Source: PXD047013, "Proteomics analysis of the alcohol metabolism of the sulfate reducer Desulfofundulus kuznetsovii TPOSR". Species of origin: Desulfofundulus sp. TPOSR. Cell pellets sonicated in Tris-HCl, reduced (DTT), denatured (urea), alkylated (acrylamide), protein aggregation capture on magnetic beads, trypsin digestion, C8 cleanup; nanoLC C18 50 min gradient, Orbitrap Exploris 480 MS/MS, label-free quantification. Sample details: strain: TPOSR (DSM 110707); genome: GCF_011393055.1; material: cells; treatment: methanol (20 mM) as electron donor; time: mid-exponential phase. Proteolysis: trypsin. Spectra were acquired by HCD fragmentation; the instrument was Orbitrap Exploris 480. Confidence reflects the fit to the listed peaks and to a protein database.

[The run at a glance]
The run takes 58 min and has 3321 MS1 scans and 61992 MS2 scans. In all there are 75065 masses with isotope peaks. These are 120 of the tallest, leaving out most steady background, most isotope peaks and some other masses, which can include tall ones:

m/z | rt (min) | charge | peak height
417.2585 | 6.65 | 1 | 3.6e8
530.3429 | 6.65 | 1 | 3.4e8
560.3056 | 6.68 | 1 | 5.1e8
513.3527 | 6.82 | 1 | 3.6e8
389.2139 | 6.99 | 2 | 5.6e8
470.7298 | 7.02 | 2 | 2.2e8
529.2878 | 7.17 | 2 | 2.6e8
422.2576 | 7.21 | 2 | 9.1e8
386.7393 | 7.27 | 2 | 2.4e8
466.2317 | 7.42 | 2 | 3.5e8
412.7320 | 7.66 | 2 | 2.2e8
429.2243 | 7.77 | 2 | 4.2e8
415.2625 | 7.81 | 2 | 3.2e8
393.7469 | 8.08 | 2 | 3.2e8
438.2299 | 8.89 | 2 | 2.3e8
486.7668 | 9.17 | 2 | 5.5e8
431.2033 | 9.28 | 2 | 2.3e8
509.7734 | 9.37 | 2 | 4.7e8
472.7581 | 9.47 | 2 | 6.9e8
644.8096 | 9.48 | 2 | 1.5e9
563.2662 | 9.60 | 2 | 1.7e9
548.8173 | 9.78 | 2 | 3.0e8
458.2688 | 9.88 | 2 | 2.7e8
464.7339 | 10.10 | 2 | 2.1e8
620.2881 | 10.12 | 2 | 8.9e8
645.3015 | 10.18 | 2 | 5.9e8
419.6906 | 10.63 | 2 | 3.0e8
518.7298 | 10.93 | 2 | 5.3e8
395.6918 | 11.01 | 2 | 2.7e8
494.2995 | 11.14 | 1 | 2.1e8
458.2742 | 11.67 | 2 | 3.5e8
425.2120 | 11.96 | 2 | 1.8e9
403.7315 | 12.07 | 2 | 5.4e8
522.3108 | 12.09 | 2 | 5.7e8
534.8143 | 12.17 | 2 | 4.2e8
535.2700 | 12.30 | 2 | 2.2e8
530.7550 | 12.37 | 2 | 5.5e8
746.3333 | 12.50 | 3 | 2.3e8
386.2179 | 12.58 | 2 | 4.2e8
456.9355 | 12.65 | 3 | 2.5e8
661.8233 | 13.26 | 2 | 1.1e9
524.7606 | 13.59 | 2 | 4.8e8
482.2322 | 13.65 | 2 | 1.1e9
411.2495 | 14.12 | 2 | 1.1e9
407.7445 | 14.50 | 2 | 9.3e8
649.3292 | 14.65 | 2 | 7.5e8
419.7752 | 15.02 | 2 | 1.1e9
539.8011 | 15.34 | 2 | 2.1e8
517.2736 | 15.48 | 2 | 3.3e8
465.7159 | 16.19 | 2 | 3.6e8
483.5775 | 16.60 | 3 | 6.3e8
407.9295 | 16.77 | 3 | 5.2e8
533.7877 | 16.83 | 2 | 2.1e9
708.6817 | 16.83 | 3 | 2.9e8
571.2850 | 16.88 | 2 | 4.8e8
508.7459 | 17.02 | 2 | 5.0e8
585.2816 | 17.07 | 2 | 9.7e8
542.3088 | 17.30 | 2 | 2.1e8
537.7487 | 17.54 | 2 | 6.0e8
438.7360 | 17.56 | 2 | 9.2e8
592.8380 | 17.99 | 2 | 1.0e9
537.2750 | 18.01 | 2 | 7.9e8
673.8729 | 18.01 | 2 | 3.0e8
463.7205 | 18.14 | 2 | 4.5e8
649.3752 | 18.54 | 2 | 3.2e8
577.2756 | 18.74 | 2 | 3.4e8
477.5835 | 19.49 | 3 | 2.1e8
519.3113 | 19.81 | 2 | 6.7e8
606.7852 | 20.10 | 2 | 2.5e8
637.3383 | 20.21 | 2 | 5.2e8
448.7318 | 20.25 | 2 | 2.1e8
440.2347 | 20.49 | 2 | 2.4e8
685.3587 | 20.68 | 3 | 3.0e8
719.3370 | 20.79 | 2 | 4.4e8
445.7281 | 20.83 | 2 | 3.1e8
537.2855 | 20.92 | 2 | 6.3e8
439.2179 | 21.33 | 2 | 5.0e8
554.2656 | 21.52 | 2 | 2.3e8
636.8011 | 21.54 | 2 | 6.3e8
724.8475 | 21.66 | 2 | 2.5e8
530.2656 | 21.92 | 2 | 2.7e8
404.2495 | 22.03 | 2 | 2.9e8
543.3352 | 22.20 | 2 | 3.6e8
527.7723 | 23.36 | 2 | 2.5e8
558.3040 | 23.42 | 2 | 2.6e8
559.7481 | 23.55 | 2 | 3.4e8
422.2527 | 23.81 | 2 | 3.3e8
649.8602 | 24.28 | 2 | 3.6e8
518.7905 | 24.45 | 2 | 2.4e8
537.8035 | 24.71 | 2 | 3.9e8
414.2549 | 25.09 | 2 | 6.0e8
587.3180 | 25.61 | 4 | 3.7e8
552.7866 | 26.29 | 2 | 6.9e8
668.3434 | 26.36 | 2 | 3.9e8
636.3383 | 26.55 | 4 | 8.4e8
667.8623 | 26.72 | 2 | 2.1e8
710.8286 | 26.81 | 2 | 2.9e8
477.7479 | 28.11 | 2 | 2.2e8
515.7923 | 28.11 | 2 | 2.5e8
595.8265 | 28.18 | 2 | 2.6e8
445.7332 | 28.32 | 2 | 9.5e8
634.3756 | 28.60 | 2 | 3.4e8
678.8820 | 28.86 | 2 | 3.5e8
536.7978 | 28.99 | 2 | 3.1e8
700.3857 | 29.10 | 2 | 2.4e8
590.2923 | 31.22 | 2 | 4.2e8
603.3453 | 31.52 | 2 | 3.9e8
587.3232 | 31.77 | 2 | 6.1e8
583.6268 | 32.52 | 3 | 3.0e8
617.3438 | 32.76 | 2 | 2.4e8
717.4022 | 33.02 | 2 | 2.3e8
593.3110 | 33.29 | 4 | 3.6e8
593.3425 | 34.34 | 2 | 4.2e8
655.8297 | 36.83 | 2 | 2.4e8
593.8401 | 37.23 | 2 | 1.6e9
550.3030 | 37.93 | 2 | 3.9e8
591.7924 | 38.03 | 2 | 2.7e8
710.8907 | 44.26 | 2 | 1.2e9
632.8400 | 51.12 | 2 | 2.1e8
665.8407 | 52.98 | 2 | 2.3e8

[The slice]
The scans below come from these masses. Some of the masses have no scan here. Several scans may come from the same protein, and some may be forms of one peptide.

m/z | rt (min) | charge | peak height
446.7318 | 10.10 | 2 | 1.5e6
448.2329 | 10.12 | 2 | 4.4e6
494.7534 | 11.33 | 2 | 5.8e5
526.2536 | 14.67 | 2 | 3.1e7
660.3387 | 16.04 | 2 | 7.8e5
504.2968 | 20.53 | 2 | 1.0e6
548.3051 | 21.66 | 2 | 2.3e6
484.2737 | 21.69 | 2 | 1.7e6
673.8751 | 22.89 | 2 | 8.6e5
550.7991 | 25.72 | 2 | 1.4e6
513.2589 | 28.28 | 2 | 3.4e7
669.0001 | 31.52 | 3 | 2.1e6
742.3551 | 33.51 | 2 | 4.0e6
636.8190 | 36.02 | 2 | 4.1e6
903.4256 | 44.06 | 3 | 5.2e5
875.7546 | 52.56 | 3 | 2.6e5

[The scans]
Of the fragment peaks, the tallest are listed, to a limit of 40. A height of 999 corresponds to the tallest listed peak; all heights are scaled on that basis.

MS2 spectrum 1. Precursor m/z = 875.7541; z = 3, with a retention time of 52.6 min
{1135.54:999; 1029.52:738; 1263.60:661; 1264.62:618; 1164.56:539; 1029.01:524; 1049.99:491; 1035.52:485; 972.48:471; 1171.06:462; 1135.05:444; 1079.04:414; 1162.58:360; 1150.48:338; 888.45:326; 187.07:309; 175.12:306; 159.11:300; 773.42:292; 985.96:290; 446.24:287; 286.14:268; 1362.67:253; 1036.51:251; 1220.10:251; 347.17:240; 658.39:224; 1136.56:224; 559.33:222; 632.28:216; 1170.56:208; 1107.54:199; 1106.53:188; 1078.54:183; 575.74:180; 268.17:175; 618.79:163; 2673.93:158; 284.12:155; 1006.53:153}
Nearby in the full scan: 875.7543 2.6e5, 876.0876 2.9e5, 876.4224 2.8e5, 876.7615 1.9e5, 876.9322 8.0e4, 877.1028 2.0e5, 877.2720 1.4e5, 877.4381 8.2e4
ID: GEVAGIEEDGGNLVVEFDDVLVGDR + a sodium ion in place of a proton (+21.982 Da) (site open) - strong, 90%
Fragment assignments: 175.12 = y1 | 347.17 = y3 | 446.24 = y4 | 559.33 = y5 | 658.39 = y6 | 773.42 = y7 | 888.45 = y8 | 1035.52 = y9 | 1164.56 = y10 | 1049.99 = y19^2 | 1106.53 = y20^2 | 1135.05 = y21^2 | 1170.56 = y22^2 | 1220.10 = y23^2 | 187.07 = b2 | 286.14 = b3 | 1150.48 = b12 | 1171.06 = y22^2 isotope

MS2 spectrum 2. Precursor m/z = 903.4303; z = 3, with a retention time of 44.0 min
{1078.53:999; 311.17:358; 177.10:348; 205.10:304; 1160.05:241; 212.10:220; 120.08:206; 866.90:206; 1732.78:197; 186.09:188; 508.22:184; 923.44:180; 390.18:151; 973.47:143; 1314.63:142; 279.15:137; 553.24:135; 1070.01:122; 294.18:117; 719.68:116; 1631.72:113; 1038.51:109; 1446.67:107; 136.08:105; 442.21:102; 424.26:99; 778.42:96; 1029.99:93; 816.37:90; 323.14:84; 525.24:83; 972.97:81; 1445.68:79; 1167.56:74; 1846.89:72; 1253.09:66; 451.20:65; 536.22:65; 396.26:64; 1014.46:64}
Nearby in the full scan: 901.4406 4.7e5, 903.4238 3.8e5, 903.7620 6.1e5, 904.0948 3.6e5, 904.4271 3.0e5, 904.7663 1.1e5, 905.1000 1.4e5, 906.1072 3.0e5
ID: GFGQYPNVITGEMFEEMAARGEFK - very strong, 99%
Fragment assignments: 294.18 = y2 | 778.42 = y7 | 1038.51 = y9 | 1167.56 = y10 | 1314.63 = y11 | 1445.68 = y12 | 1631.72 = y14 | 816.37 = y14^2 | 1732.78 = y15 | 866.90 = y15^2 | 923.44 = y16^2 | 972.97 = y17^2 | 1029.99 = y18^2 | 1078.53 = y19^2 | 1160.05 = y20^2 | 205.10 = b2 | 390.18 = b4 | 553.24 = b5 | 1070.01 = y19-17^2 | 536.22 = b5-17 | 177.10 = a2 | 186.09 = int. GQ | 212.10 = int. PN | 311.17 = int. PNV | 424.26 = int. PNVI | 120.08 = immonium F | 136.08 = immonium Y | 973.47 = y17^2 isotope

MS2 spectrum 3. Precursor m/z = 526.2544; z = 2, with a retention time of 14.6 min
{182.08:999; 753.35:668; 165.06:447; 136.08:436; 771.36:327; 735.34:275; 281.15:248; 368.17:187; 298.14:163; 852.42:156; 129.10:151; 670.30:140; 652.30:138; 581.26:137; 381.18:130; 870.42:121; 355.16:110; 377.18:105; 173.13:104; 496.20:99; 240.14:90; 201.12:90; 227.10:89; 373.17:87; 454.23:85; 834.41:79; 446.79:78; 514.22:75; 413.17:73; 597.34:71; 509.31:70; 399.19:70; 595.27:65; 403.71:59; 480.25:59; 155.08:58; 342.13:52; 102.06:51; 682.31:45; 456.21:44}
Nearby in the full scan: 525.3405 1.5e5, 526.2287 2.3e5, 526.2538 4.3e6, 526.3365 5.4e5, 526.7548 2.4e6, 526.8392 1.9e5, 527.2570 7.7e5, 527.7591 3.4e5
ID: EKDPEATVY - very strong, 99%
Fragment assignments: 182.08 = y1 | 281.15 = y2 | 373.17 = b3 | 670.30 = b6 | 771.36 = b7 | 870.42 = b8 | 240.14 = b2-18 | 355.16 = b3-18 | 227.10 = b4-17^2 | 581.26 = b5-18 | 652.30 = b6-18 | 753.35 = b7-18 | 377.18 = b7-18^2 | 852.42 = b8-18 | 102.06 = a1 | 173.13 = int. TV-28 | 201.12 = int. TV | 298.14 = int. PEA | 342.13 = int. DPE | 399.19 = int. PEAT | 413.17 = int. DPEA | 136.08 = immonium Y

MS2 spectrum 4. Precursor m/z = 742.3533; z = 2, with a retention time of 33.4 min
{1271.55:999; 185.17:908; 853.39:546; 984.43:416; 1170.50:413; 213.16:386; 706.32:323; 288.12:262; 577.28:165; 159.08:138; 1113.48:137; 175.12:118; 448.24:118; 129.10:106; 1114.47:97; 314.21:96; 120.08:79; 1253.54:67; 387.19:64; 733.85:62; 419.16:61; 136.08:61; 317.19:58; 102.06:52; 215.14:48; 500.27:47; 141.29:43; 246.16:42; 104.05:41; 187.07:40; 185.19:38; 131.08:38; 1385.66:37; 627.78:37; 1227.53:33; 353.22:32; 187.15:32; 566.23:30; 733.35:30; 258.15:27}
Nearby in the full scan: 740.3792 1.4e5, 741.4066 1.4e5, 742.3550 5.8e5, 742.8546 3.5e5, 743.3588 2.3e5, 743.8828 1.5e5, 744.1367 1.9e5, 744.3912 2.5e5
ID: VITGEMFEEMAAR - very strong, 99%
Fragment assignments: 175.12 = y1 | 246.16 = y2 | 317.19 = y3 | 448.24 = y4 | 577.28 = y5 | 706.32 = y6 | 853.39 = y7 | 984.43 = y8 | 1113.48 = y9 | 1170.50 = y10 | 1271.55 = y11 | 213.16 = b2 | 314.21 = b3 | 500.27 = b5 | 1253.54 = y11-18 | 353.22 = b4-18 | 185.17 = a2 | 733.35 = parent-18^2 | 131.08 = int. TG-28 | 159.08 = int. TG | 187.07 = int. GE | 187.15 = int. IT-28 | 215.14 = int. IT | 288.12 = int. TGE | 419.16 = int. TGEM | 102.06 = immonium E | 104.05 = immonium M | 120.08 = immonium F

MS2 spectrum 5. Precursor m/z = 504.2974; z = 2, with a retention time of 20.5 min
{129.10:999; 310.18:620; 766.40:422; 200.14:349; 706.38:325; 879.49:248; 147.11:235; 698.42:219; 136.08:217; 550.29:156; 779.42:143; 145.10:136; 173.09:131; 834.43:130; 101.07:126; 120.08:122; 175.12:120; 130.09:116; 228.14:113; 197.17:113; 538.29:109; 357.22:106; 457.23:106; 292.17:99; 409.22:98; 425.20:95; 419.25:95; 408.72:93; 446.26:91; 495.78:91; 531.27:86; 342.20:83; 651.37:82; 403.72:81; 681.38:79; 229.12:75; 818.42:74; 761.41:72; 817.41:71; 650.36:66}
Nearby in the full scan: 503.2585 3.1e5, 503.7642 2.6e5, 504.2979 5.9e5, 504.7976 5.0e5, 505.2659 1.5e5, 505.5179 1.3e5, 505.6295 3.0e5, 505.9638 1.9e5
ID: KIDIIDYK - very strong, 99%
Fragment assignments: 147.11 = y1 | 310.18 = y2 | 425.20 = y3 | 538.29 = y4 | 651.37 = y5 | 766.40 = y6 | 879.49 = y7 | 357.22 = b3 | 698.42 = b6 | 129.10 = y1-18 | 130.09 = y1-17 | 292.17 = y2-18 | 681.38 = b6-17 | 495.78 = parent-17^2 | 342.20 = int. IDI | 457.23 = int. DIID | 136.08 = immonium Y

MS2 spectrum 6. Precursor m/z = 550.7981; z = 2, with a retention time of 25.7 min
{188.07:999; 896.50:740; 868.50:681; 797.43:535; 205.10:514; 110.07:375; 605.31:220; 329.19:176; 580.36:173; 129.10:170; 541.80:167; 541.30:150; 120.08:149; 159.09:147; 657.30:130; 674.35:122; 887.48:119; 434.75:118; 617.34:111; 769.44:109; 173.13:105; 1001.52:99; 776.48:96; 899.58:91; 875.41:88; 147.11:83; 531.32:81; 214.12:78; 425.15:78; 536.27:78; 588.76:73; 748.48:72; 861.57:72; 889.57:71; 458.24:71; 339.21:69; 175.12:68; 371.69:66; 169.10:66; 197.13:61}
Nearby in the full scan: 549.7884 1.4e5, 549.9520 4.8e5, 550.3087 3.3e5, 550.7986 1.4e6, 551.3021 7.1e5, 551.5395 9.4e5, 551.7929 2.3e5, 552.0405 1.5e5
ID: VNLREQGVW - very strong, 98%
Fragment assignments: 205.10 = y1 | 887.48 = y7 | 1001.52 = y8 | 214.12 = b2 | 797.43 = b7 | 896.50 = b8 | 769.44 = a7 | 868.50 = a8 | 541.80 = parent-18^2 | 159.09 = immonium W

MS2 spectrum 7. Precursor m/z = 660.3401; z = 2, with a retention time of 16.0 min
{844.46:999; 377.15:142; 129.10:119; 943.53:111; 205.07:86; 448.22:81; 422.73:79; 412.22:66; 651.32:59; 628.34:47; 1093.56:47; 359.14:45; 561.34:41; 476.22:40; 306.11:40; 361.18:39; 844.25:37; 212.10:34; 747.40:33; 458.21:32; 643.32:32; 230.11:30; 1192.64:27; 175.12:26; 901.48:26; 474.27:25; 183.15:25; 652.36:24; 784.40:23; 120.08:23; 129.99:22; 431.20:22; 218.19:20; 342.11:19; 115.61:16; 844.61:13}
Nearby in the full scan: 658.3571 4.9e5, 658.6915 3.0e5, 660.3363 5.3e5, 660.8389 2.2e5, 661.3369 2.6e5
ID: ATGM[+15.9949]VPTTAIGER - very strong, 99%
Fragment assignments: 175.12 = y1 | 361.18 = y3 | 474.27 = y4 | 747.40 = y7 | 844.46 = y8 | 422.73 = y8^2 | 943.53 = y9 | 230.11 = b3 | 377.15 = b4 | 476.22 = b5 | 628.34 = y6-18 | 212.10 = b3-18 | 359.14 = b4-18 | 412.22 = b5-64 | 458.21 = b5-18 | 448.22 = a5 | 651.32 = parent-18^2 | 205.07 = int. GM[+15.9949] | 306.11 = int. TGM[+15.9949]

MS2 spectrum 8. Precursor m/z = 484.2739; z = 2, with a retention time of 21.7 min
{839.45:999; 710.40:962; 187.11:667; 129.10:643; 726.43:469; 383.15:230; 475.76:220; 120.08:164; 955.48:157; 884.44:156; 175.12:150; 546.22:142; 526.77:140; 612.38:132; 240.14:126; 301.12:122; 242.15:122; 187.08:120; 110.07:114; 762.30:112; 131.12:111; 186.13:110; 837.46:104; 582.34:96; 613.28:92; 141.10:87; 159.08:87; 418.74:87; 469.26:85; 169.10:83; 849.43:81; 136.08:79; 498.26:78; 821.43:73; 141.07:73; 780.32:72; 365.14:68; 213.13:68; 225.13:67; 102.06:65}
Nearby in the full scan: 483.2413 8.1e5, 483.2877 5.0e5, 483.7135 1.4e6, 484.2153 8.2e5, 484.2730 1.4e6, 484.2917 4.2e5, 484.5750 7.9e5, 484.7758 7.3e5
ID: KEGALFFR - very strong, 99%
Fragment assignments: 175.12 = y1 | 469.26 = y3 | 582.34 = y4 | 710.40 = y6 | 839.45 = y7 | 821.43 = y7-18 | 240.14 = b2-18 | 475.76 = parent-17^2 | 242.15 = int. GAL | 102.06 = immonium E | 120.08 = immonium F

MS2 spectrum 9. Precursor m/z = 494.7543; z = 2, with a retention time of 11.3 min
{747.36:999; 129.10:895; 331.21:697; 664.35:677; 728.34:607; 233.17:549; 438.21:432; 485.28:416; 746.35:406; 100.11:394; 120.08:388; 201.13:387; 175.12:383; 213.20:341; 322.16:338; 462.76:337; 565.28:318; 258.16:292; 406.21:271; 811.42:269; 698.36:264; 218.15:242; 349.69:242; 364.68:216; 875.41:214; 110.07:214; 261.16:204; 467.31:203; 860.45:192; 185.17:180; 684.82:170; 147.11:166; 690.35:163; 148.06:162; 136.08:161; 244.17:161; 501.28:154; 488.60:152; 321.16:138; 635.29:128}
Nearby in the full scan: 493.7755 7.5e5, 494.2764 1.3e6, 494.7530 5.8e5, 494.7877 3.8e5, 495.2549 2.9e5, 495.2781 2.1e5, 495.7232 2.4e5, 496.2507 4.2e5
ID: IFYKDM[+15.9949]R - very strong, 99%
Fragment assignments: 175.12 = y1 | 322.16 = y2 | 565.28 = y4 | 728.34 = y5 | 364.68 = y5^2 | 875.41 = y6 | 438.21 = y6^2 | 261.16 = b2 | 258.16 = y2-64 | 501.28 = y4-64 | 664.35 = y5-64 | 406.21 = b3-18 | 233.17 = a2 | 462.76 = parent-64^2 | 120.08 = immonium F | 136.08 = immonium Y

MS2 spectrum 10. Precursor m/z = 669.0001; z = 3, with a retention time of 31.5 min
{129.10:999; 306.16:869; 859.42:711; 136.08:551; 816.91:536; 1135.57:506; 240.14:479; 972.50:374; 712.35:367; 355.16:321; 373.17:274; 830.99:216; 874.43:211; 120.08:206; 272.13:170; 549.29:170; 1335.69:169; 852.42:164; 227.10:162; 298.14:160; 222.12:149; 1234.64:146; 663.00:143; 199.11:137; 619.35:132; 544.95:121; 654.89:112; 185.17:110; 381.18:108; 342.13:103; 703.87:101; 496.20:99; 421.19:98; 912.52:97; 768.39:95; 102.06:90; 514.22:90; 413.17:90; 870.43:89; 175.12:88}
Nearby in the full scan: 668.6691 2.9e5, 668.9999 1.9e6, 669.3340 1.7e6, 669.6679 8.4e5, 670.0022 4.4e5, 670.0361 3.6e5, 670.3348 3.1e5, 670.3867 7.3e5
Against scan 3, the neutral mass is about 953.48 Da heavier. Shared peaks include that scan's b3 and b8. Moved by the same mass: that scan's y1 to 1135.57 (y8 here), y2 to 1234.64 (y9 here).
ID: EKDPEATVYIFYKDMR - very strong, 99%
Fragment assignments: 175.12 = y1 | 306.16 = y2 | 421.19 = y3 | 549.29 = y4 | 712.35 = y5 | 859.42 = y6 | 972.50 = y7 | 1135.57 = y8 | 1234.64 = y9 | 1335.69 = y10 | 703.87 = y11^2 | 768.39 = y12^2 | 816.91 = y13^2 | 544.95 = y13^3 | 874.43 = y14^2 | 373.17 = b3 | 870.43 = b8 | 240.14 = b2-18 | 355.16 = b3-18 | 227.10 = b4-17^2 | 852.42 = b8-18 | 102.06 = a1 | 663.00 = parent-18^3 | 298.14 = int. PEA | 342.13 = int. DPE | 413.17 = int. DPEA | 120.08 = immonium F | 136.08 = immonium Y

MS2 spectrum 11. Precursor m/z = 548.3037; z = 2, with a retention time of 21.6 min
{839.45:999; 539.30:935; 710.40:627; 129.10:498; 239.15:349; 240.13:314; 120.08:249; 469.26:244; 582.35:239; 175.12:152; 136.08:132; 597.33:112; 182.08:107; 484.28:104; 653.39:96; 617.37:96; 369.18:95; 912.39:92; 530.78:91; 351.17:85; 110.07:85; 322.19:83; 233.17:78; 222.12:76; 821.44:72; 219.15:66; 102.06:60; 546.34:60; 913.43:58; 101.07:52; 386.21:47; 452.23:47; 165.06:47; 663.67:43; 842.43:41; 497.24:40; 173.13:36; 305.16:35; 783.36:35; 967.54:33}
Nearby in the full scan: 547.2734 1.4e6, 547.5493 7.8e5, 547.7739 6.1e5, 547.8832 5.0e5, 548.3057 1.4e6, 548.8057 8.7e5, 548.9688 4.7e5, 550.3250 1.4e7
Relative to scan 8, this peptide measures about 128.06 Da heavier. Shared peaks include scan 8's y1, y3, y4, y6 and y7.
ID: QKEGALFFR - very strong, 99%
Fragment assignments: 175.12 = y1 | 322.19 = y2 | 469.26 = y3 | 582.35 = y4 | 710.40 = y6 | 839.45 = y7 | 967.54 = y8 | 484.28 = y8^2 | 386.21 = b3 | 305.16 = y2-17 | 452.23 = y3-17 | 821.44 = y7-18 | 239.15 = b2-18 | 240.13 = b2-17 | 369.18 = b3-17 | 497.24 = b5-17 | 101.07 = a1 | 539.30 = parent-18^2 | 102.06 = immonium E | 120.08 = immonium F

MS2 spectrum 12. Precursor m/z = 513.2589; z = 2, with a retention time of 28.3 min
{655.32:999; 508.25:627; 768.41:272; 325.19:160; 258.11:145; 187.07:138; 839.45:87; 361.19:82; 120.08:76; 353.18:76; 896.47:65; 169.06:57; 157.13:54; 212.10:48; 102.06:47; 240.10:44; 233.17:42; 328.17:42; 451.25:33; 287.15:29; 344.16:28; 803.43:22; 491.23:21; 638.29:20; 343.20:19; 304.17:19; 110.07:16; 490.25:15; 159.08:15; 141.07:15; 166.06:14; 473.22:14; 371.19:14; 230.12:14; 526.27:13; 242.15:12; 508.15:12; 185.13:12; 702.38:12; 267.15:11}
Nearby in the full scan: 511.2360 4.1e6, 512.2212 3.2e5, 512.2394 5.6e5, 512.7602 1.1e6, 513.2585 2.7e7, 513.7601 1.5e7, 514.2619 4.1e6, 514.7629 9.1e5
ID: EGALFFRGE - very strong, 99%
Fragment assignments: 361.19 = y3 | 508.25 = y4 | 655.32 = y5 | 328.17 = y5^2 | 768.41 = y6 | 839.45 = y7 | 896.47 = y8 | 187.07 = b2 | 258.11 = b3 | 371.19 = b4 | 344.16 = y3-17 | 491.23 = y4-17 | 638.29 = y5-17 | 169.06 = b2-18 | 240.10 = b3-18 | 353.18 = b4-18 | 803.43 = b7-18 | 102.06 = a1 | 159.08 = a2 | 230.12 = a3 | 343.20 = a4 | 157.13 = int. AL-28 | 185.13 = int. AL | 242.15 = int. GAL | 451.25 = int. FFR | 120.08 = immonium F

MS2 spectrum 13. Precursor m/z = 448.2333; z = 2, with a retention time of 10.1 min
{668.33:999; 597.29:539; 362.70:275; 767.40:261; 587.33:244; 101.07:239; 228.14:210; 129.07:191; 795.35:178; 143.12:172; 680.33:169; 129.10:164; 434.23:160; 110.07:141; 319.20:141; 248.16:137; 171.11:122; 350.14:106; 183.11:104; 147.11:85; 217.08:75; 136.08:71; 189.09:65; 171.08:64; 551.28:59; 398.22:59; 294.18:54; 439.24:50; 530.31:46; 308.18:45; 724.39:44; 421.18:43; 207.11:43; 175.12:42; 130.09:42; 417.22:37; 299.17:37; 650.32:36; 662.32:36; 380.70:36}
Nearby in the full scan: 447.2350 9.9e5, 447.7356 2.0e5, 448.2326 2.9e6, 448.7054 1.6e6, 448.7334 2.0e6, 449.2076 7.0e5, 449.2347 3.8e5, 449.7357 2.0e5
ID: GAVAYDATK - very strong, 99%
Fragment assignments: 147.11 = y1 | 248.16 = y2 | 319.20 = y3 | 434.23 = y4 | 597.29 = y5 | 668.33 = y6 | 767.40 = y7 | 129.07 = b2 | 228.14 = b3 | 299.17 = b4 | 129.10 = y1-18 | 130.09 = y1-17 | 650.32 = y6-18 | 101.07 = a2 | 143.12 = int. AV-28 | 171.11 = int. AV | 350.14 = int. AYD | 421.18 = int. AYDA | 136.08 = immonium Y

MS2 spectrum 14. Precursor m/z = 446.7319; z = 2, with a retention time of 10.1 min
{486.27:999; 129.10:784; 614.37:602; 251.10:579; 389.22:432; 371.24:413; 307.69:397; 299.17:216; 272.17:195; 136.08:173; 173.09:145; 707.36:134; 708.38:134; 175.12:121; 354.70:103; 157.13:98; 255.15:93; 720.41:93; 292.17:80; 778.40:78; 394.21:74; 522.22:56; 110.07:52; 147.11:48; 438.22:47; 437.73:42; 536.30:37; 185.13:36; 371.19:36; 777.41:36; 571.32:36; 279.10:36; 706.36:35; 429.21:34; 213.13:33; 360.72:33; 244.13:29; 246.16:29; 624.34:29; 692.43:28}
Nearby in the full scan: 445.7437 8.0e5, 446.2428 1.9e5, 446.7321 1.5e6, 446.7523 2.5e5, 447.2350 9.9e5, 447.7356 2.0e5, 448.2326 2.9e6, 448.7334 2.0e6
ID: DYKDVPR - very strong, 99%
Fragment assignments: 175.12 = y1 | 272.17 = y2 | 371.24 = y3 | 486.27 = y4 | 614.37 = y5 | 307.69 = y5^2 | 389.22 = y6^2 | 279.10 = b2 | 522.22 = b4 | 255.15 = y2-17 | 299.17 = y5-17^2 | 251.10 = a2 | 292.17 = int. YK | 136.08 = immonium Y

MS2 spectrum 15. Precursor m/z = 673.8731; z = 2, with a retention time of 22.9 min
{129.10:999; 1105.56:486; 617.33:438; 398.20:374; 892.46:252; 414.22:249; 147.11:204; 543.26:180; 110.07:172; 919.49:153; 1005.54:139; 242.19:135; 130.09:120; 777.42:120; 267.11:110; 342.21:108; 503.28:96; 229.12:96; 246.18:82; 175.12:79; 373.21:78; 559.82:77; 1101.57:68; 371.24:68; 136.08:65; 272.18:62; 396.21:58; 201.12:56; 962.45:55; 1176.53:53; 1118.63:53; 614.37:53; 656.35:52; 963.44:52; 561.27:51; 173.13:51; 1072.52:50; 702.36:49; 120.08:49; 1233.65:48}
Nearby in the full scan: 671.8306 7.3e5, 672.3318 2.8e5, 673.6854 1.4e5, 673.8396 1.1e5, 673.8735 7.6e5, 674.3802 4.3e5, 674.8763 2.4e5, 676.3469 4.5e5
Relative to scan 14, this peptide measures about 454.28 Da heavier. Shared peaks include scan 14's y1, y2, y3 and y5.
ID: IDIIDYKDVPR - very strong, 99%
Fragment assignments: 175.12 = y1 | 272.18 = y2 | 371.24 = y3 | 614.37 = y5 | 777.42 = y6 | 892.46 = y7 | 1005.54 = y8 | 503.28 = y8^2 | 1118.63 = y9 | 559.82 = y9^2 | 1233.65 = y10 | 617.33 = y10^2 | 229.12 = b2 | 342.21 = b3 | 201.12 = a2 | 136.08 = immonium Y

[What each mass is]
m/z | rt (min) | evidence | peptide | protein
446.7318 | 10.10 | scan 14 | DYKDVPR | rpsR
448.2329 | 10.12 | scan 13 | GAVAYDATK | Putative adenylylsulfate reductase-associated electron transfer protein QmoB (A0A1M6L585)
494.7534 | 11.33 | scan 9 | IFYKDM[+15.9949]R | Putative adenylylsulfate reductase-associated electron transfer protein QmoB (A0A1M6L585)
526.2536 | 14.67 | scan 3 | EKDPEATVY | Putative adenylylsulfate reductase-associated electron transfer protein QmoB (A0A1M6L585)
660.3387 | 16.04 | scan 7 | ATGM[+15.9949]VPTTAIGER | Putative adenylylsulfate reductase-associated electron transfer protein QmoB (A0A1M6L585)
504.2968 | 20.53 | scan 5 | KIDIIDYK | rpsR
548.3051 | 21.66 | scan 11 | QKEGALFFR | Putative adenylylsulfate reductase-associated electron transfer protein QmoB (A0A1M6L585)
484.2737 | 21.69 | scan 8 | KEGALFFR | Putative adenylylsulfate reductase-associated electron transfer protein QmoB (A0A1M6L585)
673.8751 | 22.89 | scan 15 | IDIIDYKDVPR | rpsR
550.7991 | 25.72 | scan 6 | VNLREQGVW | a variant or close relative of Putative adenylylsulfate reductase-associated electron transfer protein QmoB (A0A1M6L585)
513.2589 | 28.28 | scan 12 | EGALFFRGE | Putative adenylylsulfate reductase-associated electron transfer protein QmoB (A0A1M6L585)
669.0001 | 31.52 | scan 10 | EKDPEATVYIFYKDMR | Putative adenylylsulfate reductase-associated electron transfer protein QmoB (A0A1M6L585)
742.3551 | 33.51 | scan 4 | VITGEMFEEMAAR | Putative adenylylsulfate reductase-associated electron transfer protein QmoB (A0A1M6L585)
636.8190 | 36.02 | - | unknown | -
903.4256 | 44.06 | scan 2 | GFGQYPNVITGEMFEEMAARGEFK | Putative adenylylsulfate reductase-associated electron transfer protein QmoB (A0A1M6L585)
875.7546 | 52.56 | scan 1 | GEVAGIEEDGGNLVVEFDDVLVGDR, carrying a sodium ion in place of a proton (+21.982 Da) at an undetermined site | Putative adenylylsulfate reductase-associated electron transfer protein QmoB (A0A1M6L585)

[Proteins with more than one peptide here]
- Scans 1, 2, 3, 4, 6, 7, 8, 9, 10, 11, 12 and 13: 12 peptides of Putative adenylylsulfate reductase-associated electron transfer protein QmoB (SAMN02745219_03060, A0A1M6L585, Desulfofundulus thermosubterraneus) or of its close relatives.
- Scans 5, 14 and 15: 3 peptides of Small ribosomal subunit protein bS18 (rpsR, A0A1M6D4E3, Desulfofundulus thermosubterraneus). These scans cover residues 21-32 of its 77 residues.